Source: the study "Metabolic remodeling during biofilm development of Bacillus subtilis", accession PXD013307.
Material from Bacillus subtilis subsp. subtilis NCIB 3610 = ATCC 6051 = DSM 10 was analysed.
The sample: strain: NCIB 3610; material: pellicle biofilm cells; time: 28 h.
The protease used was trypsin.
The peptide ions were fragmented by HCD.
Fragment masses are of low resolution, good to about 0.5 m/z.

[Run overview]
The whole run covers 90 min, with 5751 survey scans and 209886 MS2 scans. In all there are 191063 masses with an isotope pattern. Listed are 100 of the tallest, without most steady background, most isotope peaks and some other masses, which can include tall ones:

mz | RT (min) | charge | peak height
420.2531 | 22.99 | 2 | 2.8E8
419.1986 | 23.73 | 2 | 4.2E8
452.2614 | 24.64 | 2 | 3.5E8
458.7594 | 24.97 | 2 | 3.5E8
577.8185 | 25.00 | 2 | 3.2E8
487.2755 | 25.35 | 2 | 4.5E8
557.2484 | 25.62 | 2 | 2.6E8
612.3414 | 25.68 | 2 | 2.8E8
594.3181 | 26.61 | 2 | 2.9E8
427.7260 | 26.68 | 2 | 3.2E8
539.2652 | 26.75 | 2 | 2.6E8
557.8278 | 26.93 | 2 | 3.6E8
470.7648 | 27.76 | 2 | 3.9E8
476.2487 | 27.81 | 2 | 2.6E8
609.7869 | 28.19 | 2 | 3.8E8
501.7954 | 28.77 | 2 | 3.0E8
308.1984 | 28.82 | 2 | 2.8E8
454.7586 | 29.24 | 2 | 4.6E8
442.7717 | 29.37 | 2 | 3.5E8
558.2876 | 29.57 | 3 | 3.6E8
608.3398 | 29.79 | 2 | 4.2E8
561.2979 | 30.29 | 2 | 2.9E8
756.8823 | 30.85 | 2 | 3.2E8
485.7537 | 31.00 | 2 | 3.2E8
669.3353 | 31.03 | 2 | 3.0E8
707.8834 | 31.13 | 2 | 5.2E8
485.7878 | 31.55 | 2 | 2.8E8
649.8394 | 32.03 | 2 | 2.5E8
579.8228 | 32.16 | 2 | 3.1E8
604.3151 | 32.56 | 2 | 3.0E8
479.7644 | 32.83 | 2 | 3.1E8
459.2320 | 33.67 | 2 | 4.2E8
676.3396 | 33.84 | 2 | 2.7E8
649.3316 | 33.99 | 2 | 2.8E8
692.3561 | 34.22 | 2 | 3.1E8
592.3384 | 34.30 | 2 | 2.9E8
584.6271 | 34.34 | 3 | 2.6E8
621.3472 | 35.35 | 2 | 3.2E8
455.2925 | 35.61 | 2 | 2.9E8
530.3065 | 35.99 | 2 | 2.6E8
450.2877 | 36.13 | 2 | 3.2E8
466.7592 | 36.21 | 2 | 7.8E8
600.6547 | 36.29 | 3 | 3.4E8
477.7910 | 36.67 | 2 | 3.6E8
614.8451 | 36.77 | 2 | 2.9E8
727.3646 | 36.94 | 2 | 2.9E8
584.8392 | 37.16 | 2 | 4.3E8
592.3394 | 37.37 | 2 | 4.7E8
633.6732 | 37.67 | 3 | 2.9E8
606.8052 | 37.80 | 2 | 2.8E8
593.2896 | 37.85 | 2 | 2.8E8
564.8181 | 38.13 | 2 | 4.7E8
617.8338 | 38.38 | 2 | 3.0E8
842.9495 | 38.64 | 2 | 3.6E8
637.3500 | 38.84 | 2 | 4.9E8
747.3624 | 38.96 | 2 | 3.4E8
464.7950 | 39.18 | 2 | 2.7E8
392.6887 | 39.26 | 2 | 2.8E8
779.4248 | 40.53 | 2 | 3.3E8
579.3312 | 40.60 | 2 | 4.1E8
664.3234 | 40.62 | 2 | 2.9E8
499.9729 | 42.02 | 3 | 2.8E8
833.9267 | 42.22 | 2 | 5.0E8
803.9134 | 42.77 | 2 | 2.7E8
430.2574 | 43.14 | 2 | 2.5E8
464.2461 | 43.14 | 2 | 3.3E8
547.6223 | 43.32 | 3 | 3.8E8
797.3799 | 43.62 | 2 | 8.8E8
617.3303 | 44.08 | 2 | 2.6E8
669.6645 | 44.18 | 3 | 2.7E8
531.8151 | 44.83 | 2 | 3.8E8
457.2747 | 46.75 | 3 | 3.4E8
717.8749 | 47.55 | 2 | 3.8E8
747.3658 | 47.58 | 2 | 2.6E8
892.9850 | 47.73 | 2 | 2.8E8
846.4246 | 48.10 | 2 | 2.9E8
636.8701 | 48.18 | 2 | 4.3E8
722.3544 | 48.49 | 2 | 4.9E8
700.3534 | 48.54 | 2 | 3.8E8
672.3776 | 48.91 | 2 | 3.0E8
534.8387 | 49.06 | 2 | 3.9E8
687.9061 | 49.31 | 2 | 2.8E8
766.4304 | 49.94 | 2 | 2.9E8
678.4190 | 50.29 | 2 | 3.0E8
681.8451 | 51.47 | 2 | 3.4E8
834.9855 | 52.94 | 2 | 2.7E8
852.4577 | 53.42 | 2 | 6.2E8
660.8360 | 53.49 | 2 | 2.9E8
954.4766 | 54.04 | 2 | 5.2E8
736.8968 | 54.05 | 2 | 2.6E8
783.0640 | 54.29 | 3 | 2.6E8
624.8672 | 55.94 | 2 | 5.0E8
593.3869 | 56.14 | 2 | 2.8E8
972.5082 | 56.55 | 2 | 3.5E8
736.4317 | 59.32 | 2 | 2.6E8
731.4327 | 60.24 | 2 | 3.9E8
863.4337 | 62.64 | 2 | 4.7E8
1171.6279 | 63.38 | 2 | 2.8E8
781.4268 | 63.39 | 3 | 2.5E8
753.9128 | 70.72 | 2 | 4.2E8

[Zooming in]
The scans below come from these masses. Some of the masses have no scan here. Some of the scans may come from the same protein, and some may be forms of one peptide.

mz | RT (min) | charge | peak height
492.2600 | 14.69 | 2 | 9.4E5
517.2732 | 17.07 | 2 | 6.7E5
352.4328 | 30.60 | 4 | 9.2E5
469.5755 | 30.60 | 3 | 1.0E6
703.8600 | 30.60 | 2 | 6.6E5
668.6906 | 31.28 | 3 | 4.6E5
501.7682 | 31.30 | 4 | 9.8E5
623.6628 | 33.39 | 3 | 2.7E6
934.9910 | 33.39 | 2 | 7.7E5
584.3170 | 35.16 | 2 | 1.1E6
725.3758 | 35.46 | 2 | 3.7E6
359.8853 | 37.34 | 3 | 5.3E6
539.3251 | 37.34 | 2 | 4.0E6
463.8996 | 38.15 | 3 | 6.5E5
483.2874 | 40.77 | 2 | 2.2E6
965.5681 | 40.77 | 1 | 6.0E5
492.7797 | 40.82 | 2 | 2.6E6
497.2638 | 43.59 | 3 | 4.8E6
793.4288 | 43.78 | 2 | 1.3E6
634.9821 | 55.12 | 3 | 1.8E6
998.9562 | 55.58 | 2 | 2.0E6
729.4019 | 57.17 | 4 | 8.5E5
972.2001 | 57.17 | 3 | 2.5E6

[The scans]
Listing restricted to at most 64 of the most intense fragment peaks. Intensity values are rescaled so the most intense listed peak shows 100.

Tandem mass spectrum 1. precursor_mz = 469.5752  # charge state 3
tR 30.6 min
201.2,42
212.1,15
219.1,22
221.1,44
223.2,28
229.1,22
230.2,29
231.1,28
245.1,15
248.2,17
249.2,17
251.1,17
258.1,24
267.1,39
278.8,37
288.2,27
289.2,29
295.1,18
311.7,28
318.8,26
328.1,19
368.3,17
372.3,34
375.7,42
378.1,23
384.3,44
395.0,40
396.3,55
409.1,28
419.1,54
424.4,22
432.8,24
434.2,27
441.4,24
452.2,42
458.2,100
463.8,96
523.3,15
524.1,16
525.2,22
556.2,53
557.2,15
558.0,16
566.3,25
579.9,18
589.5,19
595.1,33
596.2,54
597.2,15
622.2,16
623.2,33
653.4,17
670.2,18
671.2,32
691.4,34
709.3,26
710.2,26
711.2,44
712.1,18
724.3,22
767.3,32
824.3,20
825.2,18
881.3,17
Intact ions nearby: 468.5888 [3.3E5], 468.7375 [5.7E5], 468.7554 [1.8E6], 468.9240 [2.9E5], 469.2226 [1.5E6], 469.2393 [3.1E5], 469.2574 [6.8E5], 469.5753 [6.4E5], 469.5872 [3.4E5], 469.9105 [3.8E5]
Ion assignments: a2 248.2, b2-H2O 258.1, y4^2 278.8, y2 288.2, y9^3 378.1, y6^2 384.3, y3 419.1, y7^2 441.4, parent-H2O^3 463.8, y4 556.2, y4 13C 557.2, y9^2 566.3, y5 670.2, y6 767.3, y7 881.3
ID: QFHINPNHMLR
P(correct): 99%

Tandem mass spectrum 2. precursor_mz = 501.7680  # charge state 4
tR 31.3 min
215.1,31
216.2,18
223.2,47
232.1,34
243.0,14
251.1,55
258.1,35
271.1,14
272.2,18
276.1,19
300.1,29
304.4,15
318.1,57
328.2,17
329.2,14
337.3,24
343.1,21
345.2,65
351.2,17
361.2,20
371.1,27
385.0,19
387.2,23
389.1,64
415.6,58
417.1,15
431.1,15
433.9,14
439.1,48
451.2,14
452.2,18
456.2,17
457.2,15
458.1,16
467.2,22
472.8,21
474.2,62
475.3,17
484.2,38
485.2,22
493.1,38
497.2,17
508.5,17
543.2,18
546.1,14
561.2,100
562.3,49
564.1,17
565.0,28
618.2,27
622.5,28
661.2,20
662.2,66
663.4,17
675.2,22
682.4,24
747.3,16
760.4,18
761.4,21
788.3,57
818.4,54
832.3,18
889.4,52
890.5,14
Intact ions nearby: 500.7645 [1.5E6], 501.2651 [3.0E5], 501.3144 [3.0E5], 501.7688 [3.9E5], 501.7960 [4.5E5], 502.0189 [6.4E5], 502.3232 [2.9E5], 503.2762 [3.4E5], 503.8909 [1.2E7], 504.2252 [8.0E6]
Ion assignments: a2 223.2, y2 232.1, b2 251.1, y3-NH3 328.2, y3 345.2, b6^2 351.2, b7^2 or b11^3 415.6, y4-H2O 456.2, y4 474.2, y4 13C 475.3, b4 493.1, b9^2 508.5, y5-H2O 543.2, y5 561.2, y5 13C 562.3, b5 564.1, b10^2 565.0, b11^2 622.5, y6 662.2, y6 13C 663.4, y7 761.4
ID: HLIEAHEGKIDVTSELGR
P(correct): 99%

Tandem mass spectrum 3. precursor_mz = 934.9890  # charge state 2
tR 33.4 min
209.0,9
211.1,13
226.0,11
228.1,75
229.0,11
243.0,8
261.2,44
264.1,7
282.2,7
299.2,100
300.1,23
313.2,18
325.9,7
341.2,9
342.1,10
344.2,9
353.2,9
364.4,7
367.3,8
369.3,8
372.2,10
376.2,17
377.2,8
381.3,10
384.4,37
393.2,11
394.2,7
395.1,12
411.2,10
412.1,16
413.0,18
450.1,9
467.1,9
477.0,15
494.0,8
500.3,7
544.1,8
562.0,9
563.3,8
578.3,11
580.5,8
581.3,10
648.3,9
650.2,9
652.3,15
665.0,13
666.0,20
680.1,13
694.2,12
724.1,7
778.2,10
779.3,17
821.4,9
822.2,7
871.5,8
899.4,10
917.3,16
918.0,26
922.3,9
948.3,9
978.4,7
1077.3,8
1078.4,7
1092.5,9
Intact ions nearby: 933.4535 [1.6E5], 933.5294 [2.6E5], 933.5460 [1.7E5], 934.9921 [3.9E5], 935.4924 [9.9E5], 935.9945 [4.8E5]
Ion assignments: b2-NH3 211.1, b2 228.1, y2-H2O 243.0, y2 261.2, b3-NH3 282.2, b3 299.2, y3 376.2, b4-NH3 395.1, y5 578.3, b6-H2O 580.5, b6-NH3 581.3, y13^2 680.1, y16^2 821.4, y9 948.3, b10 978.4
ID: VQALVSGHEGILSTTDNK
P(correct): 99%

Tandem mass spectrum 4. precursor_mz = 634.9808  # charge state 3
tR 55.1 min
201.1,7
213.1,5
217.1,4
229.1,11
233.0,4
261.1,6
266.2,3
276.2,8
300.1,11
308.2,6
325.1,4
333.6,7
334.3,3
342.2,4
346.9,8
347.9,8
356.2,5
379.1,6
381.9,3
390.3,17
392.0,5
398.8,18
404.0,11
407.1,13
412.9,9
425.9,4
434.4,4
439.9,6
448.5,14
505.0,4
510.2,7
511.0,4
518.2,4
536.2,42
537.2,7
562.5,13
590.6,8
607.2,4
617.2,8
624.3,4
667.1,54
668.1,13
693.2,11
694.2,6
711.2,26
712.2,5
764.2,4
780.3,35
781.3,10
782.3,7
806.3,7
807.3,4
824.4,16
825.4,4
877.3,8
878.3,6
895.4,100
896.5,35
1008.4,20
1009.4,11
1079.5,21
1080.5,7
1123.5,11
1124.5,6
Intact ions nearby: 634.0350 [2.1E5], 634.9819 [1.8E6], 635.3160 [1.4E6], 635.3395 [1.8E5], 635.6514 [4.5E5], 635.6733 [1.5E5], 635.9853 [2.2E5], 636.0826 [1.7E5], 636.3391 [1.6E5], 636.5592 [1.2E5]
Ion assignments: y2 276.2, b3 308.2, b7^2 356.2, b4 379.1, y3 407.1, b8^2 412.9, b9^2 or y7^2 448.5, b5 510.2, y4-H2O 518.2, y4 536.2, y4 13C 537.2, b11^2 562.5, b6-NH3 607.2, b6 624.3, y5 667.1, y5 13C 668.1, b7-H2O 693.2, b7 711.2, b7 13C 712.2, y6 780.3, y6 13C 781.3, b8-H2O 806.3, b8 824.4, b8 13C 825.4, y7-H2O or b9-H2O 877.3, y7 or b9 895.4, y8 or b10 1008.4, y9 1079.5, y9 13C 1080.5, b11 1123.5, b11 13C 1124.5
ID: LGHAMNSLAIDLMEMTR
P(correct): 99%

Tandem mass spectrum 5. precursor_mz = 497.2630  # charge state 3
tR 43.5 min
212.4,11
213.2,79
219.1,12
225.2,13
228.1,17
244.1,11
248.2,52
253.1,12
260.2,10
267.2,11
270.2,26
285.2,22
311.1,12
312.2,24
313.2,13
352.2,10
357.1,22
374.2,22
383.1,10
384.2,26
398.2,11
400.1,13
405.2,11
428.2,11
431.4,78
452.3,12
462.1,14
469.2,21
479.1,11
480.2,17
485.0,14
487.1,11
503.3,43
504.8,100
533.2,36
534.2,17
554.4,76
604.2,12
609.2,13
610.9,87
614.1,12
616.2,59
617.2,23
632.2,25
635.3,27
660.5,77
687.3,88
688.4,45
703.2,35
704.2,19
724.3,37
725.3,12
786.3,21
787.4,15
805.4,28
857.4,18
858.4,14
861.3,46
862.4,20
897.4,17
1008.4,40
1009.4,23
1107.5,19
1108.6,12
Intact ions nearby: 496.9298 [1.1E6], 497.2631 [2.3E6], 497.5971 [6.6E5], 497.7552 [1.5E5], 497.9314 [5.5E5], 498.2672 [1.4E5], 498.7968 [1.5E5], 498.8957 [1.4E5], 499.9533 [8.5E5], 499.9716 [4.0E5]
Ion assignments: y2 248.2, b3 270.2, b7^2 384.2, y7^2 431.4, y8^2 504.8, y9^2 554.4, y5 609.2, y10^2 610.9, y11^2 660.5, y6 724.3, y6 13C 725.3, y7 861.3, y7 13C 862.4, y8 1008.4, y8 13C 1009.4, y9 1107.5, y9 13C 1108.6
ID: GIVLVFHDMTETK
P(correct): 99%

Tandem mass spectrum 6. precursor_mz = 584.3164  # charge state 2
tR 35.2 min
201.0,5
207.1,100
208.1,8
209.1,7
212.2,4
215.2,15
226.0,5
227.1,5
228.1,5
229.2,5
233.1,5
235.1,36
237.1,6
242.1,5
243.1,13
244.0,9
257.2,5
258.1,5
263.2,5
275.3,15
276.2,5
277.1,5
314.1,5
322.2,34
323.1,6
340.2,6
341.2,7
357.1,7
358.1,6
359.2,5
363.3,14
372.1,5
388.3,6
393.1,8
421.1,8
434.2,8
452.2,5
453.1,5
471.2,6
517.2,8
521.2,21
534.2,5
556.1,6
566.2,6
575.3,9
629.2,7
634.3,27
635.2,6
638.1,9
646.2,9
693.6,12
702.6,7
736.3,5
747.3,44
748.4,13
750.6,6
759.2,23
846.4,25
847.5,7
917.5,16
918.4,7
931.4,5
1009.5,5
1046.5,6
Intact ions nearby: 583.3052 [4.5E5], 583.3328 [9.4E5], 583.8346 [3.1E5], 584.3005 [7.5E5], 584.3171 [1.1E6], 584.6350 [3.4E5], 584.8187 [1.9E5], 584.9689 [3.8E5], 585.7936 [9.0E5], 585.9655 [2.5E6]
Ion assignments: b3 322.2, y3 363.3, a4 393.1, b4 421.1, y4 434.2, y5 521.2, b5 534.2, parent-H2O^2 575.3, y6 634.3, y6 13C 635.2, y7 747.3, y7 13C 748.4, y8 846.4, y8 13C 847.5, y9 1009.5
ID: TGYVLLSASEK
P(correct): 99%

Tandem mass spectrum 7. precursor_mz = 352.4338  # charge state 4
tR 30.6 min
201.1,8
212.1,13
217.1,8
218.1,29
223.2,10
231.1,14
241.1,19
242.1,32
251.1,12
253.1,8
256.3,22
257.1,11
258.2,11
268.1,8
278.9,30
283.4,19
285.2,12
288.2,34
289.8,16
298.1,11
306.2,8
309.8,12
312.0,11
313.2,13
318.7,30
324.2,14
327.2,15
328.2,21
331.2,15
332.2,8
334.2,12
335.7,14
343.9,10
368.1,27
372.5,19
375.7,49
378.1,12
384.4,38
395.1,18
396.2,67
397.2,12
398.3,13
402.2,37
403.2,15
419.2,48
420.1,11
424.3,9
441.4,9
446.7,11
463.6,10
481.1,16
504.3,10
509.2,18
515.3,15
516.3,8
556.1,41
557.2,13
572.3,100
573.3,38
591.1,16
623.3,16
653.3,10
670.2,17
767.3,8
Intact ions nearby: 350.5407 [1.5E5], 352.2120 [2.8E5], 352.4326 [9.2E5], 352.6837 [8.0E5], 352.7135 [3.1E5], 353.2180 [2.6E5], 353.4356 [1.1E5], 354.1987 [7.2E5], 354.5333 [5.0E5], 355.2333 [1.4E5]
The same neutral mass as scan 1, in a different charge state and at about the same time. The peaks in common include scan 1's y2, y3, y4, y5, y6, y6^2 and y7^2.
Ion assignments: y3-H2O^2 201.1, y2 288.2, y5^2 335.7, y6^2 384.4, b3-H2O 395.1, y3 419.2, y3 13C 420.1, y7^2 441.4, b4-NH3 509.2, y4 556.1, y4 13C 557.2, y5 670.2, y6 767.3
ID: QFHINPNHMLR
P(correct): 99%

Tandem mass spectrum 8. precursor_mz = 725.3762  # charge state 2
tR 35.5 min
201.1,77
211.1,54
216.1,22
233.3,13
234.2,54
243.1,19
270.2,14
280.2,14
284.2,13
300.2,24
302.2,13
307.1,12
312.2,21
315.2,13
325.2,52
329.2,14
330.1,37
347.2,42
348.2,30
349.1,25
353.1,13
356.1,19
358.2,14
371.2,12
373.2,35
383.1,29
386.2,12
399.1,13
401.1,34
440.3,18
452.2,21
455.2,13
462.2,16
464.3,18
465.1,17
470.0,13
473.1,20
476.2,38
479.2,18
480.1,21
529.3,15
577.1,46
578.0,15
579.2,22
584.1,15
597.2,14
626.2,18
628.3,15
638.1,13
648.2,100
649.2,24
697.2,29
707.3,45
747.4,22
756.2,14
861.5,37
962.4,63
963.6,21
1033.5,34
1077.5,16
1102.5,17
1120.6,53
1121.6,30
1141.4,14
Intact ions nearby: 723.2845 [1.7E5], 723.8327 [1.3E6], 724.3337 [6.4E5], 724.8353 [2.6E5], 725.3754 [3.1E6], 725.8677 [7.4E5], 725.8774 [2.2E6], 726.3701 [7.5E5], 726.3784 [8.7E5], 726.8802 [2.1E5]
Ion assignments: b2 201.1, y2 234.2, a3 302.2, b3-H2O 312.2, y3-H2O 329.2, b3 330.1, y3 347.2, b4-H2O 399.1, y4 476.2, y5 577.1, y5 13C 578.0, y6 648.2, y6 13C 649.2, y7 747.4, y8 861.5, y9 962.4, y9 13C 963.6, y10 1033.5, y11-H2O 1102.5, y11 1120.6, y11 13C 1121.6
ID: SIESATNVATELSK
P(correct): 99%

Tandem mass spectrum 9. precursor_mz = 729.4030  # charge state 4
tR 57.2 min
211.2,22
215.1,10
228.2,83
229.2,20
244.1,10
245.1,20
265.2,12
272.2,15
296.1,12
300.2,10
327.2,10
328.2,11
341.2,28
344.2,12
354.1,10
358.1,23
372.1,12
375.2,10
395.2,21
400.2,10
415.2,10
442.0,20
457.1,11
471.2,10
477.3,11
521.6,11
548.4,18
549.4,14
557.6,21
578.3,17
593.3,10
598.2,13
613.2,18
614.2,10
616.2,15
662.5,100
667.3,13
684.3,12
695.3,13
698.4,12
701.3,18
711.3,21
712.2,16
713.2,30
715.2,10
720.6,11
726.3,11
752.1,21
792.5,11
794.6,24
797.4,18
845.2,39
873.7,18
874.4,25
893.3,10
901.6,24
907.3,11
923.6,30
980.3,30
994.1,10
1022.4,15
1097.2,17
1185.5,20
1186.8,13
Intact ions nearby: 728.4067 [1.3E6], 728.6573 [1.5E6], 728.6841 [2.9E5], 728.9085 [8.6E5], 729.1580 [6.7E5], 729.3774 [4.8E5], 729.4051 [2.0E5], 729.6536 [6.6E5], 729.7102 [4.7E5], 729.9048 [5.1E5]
Ion assignments: b2 228.2, y2 272.2, b3-NH3 or b6^2 358.1, b3 375.2, y3 400.2, b4-NH3 471.2, y5 613.2, y5 13C 614.2, y13^2 662.5, b6-NH3 698.4, y14^2 713.2, b6 715.2, y6 726.3, y15^2 794.6, y7 797.4, y16^2 or b15^2 845.2, y17^2 901.6, y26-H2O^3 923.6, y19^2 994.1
ID: QVFLNLVNNALTYTPEGGSVAINVKPR
P(correct): 99%

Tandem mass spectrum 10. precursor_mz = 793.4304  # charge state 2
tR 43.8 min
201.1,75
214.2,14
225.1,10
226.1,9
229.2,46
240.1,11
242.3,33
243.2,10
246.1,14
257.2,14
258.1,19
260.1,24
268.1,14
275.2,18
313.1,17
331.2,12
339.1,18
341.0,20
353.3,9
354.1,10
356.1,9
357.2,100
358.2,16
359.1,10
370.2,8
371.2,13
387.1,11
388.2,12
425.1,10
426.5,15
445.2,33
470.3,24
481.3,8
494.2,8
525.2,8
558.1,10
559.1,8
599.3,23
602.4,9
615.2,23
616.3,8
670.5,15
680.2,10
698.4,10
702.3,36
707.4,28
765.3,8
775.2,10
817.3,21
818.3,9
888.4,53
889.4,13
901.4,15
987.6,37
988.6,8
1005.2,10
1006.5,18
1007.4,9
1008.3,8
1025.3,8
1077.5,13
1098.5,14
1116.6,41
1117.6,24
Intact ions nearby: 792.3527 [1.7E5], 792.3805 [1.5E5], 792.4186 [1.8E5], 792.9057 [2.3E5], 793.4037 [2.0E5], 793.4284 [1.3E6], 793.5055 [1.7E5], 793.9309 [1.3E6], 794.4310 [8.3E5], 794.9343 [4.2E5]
Ion assignments: a2 201.1, b2 229.2, y2-H2O 257.2, y2-NH3 258.1, y2 275.2, b3-H2O 339.1, b3 357.2, b3 13C 358.2, y3-H2O 370.2, y3-NH3 371.2, y3 388.2, y4 445.2, b4 470.3, y10^2 494.2, b5 599.3, y6 or y12^2 615.2, b6-H2O 680.2, b6 698.4, y7 702.3, y8 817.3, y8 13C 818.3, y9 888.4, y9 13C 889.4, y10 987.6, y10 13C 988.6, y11 1116.6, y11 13C 1117.6
ID: DIQIEVADSGIGIQK
P(correct): 99%

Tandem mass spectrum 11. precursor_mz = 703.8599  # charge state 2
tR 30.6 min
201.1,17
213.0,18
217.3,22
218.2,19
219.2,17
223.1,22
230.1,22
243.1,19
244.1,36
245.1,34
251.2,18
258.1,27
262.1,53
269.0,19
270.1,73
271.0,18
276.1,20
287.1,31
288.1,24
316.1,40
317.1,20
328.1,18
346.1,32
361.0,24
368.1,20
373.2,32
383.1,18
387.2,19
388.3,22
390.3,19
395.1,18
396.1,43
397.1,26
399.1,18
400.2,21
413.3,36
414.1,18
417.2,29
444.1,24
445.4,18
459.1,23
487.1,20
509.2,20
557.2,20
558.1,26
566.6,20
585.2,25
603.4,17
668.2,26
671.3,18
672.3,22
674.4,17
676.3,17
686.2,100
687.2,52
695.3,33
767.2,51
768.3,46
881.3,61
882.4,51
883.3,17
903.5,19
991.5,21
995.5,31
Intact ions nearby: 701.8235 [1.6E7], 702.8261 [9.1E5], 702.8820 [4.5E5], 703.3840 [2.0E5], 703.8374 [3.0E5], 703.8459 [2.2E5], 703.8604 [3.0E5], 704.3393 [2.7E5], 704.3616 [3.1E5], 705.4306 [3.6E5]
Ion assignments: b2-H2O 258.1, y2-H2O 270.1, b2 276.1, b3-H2O 395.1, b3-NH3 396.1, b3 413.3, b4-NH3 509.2, y6 767.2, y7 881.3
ID: QFHINPNHMLR
P(correct): 95%

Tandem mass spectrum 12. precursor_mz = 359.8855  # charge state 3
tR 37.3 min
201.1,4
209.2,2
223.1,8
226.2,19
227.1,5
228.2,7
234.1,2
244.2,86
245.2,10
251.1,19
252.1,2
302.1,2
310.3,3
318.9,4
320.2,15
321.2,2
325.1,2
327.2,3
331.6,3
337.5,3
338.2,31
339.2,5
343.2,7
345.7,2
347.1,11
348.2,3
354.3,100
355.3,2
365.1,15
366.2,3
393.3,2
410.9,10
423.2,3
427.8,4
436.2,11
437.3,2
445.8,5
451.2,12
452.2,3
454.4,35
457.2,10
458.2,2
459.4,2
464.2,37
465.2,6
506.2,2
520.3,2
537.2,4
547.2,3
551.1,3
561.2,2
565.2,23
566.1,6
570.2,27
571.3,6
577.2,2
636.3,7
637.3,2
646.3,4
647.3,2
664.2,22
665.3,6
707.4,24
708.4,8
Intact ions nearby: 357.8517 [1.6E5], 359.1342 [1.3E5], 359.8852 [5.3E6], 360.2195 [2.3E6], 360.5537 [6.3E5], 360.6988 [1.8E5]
Ion assignments: y2-H2O 226.2, y2 244.2, y3 343.2, y6^2 354.3, y7^2 410.9, y8^2 454.4, y4 457.2, y4 13C 458.2, y5 570.2, y5 13C 571.3, y6 707.4, y6 13C 708.4
ID: GISLHLNVPK
P(correct): 99%

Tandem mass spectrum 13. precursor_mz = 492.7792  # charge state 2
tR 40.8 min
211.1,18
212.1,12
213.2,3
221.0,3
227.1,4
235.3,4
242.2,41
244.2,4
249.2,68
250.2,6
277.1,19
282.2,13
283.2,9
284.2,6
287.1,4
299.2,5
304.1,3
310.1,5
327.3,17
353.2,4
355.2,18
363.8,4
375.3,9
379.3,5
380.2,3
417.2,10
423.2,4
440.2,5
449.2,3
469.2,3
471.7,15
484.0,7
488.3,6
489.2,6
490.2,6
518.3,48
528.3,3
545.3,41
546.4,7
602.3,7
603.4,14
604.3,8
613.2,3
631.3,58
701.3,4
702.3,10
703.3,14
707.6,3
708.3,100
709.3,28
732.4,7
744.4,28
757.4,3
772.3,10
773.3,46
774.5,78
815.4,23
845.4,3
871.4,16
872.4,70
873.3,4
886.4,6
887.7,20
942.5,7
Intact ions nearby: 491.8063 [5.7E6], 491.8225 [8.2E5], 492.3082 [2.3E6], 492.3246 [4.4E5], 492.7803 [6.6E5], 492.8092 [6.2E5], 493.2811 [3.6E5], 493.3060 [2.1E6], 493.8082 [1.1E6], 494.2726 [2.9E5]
Ion assignments: a2 249.2, b2 277.1, y3 375.3, b3 440.2, a4 469.2, y4 488.3, y5-NH3 528.3, y5 545.3, y5 13C 546.4, y6 708.3, y6 13C 709.3, y7 871.4
ID: LYYGLSLR
P(correct): 70%

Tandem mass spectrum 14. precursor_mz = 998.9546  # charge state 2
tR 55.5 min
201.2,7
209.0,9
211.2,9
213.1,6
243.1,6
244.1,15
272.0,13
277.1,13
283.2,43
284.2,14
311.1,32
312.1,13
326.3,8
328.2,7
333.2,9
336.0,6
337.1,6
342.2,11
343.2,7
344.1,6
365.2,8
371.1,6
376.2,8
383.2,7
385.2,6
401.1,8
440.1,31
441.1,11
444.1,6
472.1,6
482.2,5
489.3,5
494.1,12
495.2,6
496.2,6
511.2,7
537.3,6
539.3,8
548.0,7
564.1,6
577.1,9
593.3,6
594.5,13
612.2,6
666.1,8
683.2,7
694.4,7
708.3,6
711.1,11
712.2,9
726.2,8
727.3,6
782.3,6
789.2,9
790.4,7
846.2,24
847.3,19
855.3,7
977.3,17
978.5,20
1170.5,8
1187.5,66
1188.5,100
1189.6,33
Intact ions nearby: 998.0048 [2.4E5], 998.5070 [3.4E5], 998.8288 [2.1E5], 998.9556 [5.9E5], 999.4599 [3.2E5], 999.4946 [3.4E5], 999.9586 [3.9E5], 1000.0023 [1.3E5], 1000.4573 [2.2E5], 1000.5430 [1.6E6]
Ion assignments: a2 283.2, b2 311.1, y2 333.2, b3 440.1, b3 13C 441.1, y3-H2O 444.1, y8^2 489.3, a4 511.2, b4 539.3, y4 577.1, a6 683.2, b6 711.1, a7 782.3, y6 789.2, y7 846.2, y8 977.3, y10-NH3 1170.5, y10 1187.5
ID: YFEVDGVPIMGPDDEWK
P(correct): 99%

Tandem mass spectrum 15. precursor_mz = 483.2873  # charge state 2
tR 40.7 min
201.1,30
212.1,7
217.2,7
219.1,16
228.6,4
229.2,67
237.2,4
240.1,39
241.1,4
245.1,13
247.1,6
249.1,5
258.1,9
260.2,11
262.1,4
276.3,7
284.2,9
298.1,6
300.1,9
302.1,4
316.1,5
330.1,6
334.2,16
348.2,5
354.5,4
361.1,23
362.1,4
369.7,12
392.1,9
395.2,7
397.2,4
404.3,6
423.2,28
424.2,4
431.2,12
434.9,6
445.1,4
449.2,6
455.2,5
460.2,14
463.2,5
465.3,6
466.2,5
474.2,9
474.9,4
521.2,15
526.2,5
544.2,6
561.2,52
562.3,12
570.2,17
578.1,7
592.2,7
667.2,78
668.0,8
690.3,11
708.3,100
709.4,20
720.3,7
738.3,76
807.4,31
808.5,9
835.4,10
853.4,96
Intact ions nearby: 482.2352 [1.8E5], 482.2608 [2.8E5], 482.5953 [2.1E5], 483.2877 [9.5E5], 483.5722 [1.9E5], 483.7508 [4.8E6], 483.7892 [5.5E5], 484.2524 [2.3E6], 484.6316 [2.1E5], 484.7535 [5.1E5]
Ion assignments: b3-H2O 240.1, b3 258.1, y2 260.2, y3 361.1, y3 13C 362.1, y4 460.2, parent-H2O^2 474.2, y5-NH3 544.2, y5 561.2, y5 13C 562.3, y6 708.3, y6 13C 709.4, y7 807.4, y7 13C 808.5
ID: GTVFTVTLK
P(correct): 99%

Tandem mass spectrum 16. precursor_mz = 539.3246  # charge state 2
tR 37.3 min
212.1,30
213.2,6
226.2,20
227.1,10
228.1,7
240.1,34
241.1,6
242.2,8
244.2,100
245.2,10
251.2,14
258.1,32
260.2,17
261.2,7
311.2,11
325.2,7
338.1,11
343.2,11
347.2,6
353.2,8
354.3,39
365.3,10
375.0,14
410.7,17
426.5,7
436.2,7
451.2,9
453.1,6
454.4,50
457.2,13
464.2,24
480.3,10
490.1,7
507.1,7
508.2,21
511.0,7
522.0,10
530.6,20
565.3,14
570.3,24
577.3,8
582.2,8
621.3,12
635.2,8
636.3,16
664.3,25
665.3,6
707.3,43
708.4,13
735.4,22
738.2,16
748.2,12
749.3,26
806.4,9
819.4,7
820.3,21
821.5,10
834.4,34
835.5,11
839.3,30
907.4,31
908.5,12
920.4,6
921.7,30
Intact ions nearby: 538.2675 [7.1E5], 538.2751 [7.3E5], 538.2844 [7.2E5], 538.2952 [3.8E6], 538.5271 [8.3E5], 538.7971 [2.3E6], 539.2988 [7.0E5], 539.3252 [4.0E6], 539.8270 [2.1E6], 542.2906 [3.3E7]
Same neutral mass as scan 12, in a different charge state and at about the same time. The peaks in common include that scan's y2, y3, y4, y5, y6, y6^2, y7^2 and y8^2.
Ion assignments: b3-H2O 240.1, y2 244.2, b3 258.1, y3-H2O 325.2, y3 343.2, b4-H2O 353.2, y6^2 354.3, y7^2 410.7, y8^2 454.4, y4 457.2, b5-H2O 490.1, b5 508.2, y5 570.3, b6 621.3, y6 707.3, y6 13C 708.4, b7 735.4, a8 806.4, y7 820.3, y7 13C 821.5, b8 834.4, b8 13C 835.5, y8 907.4, y8 13C 908.5
ID: GISLHLNVPK
P(correct): 99%

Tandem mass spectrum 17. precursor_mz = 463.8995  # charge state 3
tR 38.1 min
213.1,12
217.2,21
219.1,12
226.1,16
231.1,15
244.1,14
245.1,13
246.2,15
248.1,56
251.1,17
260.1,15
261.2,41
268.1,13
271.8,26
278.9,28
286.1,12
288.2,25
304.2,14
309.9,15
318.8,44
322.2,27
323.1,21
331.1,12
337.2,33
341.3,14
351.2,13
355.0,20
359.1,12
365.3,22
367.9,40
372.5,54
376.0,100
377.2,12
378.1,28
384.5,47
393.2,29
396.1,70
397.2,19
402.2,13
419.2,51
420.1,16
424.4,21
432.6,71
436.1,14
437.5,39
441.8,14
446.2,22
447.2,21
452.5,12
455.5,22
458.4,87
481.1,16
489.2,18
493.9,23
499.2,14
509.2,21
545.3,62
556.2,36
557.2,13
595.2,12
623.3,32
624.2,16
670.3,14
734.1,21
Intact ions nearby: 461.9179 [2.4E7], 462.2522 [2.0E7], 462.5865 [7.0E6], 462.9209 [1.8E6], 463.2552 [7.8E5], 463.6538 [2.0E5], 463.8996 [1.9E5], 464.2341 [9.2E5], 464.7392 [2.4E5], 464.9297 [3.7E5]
Compared with scan 1, the neutral mass is about 17.03 Da lighter. Recurring here: that scan's y2, y3, y4, y5 and y6^2.
Ion assignments: a2 231.1, y2 288.2, b3-H2O or y9^3 378.1, y6^2 384.5, b3 396.1, b3 13C 397.2, y3-NH3 402.2, y3 419.2, y3 13C 420.1, b4 509.2, y4 556.2, y4 13C 557.2, b5 623.3, b5 13C 624.2, y5 670.3
ID: [Gln->pyro-Glu]-QFHINPNHMLR
P(correct): 99%

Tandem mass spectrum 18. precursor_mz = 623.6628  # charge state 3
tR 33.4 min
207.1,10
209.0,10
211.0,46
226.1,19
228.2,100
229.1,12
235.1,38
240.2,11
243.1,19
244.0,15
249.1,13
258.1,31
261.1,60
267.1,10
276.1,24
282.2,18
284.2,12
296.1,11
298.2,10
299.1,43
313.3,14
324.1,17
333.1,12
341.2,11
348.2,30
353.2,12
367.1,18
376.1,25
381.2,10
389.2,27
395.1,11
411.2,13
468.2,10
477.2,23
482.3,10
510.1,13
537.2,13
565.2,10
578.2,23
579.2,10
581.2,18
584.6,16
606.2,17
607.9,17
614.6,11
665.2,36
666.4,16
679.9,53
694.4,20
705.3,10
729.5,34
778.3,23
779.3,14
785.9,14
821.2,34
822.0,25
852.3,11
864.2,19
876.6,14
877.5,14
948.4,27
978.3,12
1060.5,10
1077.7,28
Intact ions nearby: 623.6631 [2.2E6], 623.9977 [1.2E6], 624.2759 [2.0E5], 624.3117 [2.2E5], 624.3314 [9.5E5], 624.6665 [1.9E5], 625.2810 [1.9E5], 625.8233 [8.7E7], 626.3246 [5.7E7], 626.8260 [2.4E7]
Same neutral mass as scan 3, at another charge and at about the same time. The peaks in common include that scan's b2, b3, y2, y3, y5, y9, y13^2 and y16^2.
Ion assignments: b2-NH3 211.0, b2 228.2, y2-H2O 243.1, y2 261.1, b3-NH3 282.2, b3 299.1, y6^2 333.1, y3 376.1, y4 477.2, y5 578.2, y5 13C 579.2, y11^2 607.9, y6 665.2, y13^2 679.9, y14^2 729.5, y7 778.3, y7 13C 779.3, y15^2 785.9, y16^2 821.2, y9 948.4, y10-NH3 1060.5
ID: VQALVSGHEGILSTTDNK
P(correct): 99%

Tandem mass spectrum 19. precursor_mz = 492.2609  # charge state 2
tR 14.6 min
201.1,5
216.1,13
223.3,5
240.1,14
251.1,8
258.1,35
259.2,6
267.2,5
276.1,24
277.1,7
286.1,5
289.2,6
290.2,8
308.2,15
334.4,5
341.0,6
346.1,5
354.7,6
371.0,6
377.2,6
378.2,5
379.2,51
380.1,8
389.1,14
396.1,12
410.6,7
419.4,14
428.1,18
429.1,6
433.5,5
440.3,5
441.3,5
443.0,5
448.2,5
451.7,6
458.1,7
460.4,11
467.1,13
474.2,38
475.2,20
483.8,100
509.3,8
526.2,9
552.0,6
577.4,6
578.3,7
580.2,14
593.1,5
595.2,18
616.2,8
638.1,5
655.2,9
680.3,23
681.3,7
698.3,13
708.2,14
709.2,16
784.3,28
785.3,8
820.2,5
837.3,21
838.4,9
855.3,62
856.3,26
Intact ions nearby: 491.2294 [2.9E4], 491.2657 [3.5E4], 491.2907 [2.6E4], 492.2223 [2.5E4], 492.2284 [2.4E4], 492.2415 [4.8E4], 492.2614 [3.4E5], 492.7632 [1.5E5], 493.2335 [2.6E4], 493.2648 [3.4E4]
Ion assignments: y2-H2O 258.1, y2 276.1, y3 389.1, b7^2 or y7-H2O^2 419.4, y7^2 428.1, b4 458.1, y4-NH3 509.3, y4 526.2, b5-NH3 578.3, b5 595.2, y5 655.2, a6 680.3, b6 708.2, y6 784.3, y6 13C 785.3, b7-NH3 820.2, b7 837.3, b7 13C 838.4, y7 855.3, y7 13C 856.3
ID: KAEEHIEK
P(correct): 99%

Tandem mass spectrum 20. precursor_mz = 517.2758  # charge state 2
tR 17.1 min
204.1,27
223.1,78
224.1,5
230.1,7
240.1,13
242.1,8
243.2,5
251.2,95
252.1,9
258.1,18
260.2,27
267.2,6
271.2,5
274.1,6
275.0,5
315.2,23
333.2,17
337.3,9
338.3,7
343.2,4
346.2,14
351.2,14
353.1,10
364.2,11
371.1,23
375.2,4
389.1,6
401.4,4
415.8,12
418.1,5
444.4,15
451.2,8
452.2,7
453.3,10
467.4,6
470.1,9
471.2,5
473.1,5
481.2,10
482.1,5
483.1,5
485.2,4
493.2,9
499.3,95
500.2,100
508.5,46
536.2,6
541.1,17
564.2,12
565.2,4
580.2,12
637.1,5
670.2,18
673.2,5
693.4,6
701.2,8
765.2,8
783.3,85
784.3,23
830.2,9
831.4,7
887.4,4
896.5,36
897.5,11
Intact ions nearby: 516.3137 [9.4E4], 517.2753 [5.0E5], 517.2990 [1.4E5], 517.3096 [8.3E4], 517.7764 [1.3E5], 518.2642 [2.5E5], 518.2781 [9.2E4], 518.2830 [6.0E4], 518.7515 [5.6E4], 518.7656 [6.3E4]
Compared with scan 2, the neutral mass is about 970.51 Da lighter. Shared peaks include scan 2's b2, b4, b5 and b6^2.
Ion assignments: y2 204.1, a2 223.1, b2 251.2, y5^2 271.2, y3-H2O 315.2, y3 333.2, b3-H2O 346.2, b6^2 351.2, b3 364.2, b7^2 415.8, b8^2 444.4, y4 470.1, b4 493.2, parent-H2O^2 508.5, y5 541.1, b5 564.2, b5 13C 565.2, y6 670.2, b6 701.2, y7 783.3, y7 13C 784.3, b8 887.4, y8 896.5, y8 13C 897.5
ID: HLIEAHEGK
P(correct): 99%

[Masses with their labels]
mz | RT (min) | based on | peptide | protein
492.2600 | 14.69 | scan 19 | KAEEHIEK | phoR
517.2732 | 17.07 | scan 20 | HLIEAHEGK | phoR
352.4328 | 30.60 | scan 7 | QFHINPNHMLR | phoR
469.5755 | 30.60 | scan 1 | QFHINPNHMLR | phoR
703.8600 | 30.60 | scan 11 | QFHINPNHMLR | phoR
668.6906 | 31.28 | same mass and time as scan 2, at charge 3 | HLIEAHEGKIDVTSELGR | phoR
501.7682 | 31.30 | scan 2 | HLIEAHEGKIDVTSELGR | phoR
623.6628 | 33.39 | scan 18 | VQALVSGHEGILSTTDNK | phoR
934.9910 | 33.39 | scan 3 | VQALVSGHEGILSTTDNK | phoR
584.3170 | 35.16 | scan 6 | TGYVLLSASEK | phoR
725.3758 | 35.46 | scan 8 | SIESATNVATELSK | phoR
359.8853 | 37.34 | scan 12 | GISLHLNVPK | phoR
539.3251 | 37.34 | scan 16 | GISLHLNVPK | phoR
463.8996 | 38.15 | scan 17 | [Gln->pyro-Glu]-QFHINPNHMLR | phoR
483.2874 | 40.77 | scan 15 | GTVFTVTLK | phoR
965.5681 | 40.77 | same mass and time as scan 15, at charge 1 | GTVFTVTLK | phoR
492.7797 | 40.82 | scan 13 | LYYGLSLR (uncertain) | phoR, if the peptide is right
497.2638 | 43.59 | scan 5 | GIVLVFHDMTETK | phoR
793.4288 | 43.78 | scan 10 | DIQIEVADSGIGIQK | phoR
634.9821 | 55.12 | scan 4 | LGHAMNSLAIDLMEMTR | phoR
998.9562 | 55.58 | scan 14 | YFEVDGVPIMGPDDEWK | phoR
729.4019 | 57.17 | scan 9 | QVFLNLVNNALTYTPEGGSVAINVKPR | phoR
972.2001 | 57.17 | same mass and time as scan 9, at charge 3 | QVFLNLVNNALTYTPEGGSVAINVKPR | phoR

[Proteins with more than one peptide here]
- Scans 1, 2, 3, 4, 5, 6, 7, 8, 9, 10, 11, 12, 14, 15, 16, 17, 18, 19 and 20: 14 peptides of Alkaline phosphatase synthesis sensor protein PhoR (phoR, P23545). These scans cover residues 38-45, 102-119, 133-143, 180-193, 211-227, 266-276, 316-345, 447-456, 470-496, 499-513 and 546-572 of its 579 residues. Scan 13 may belong here too.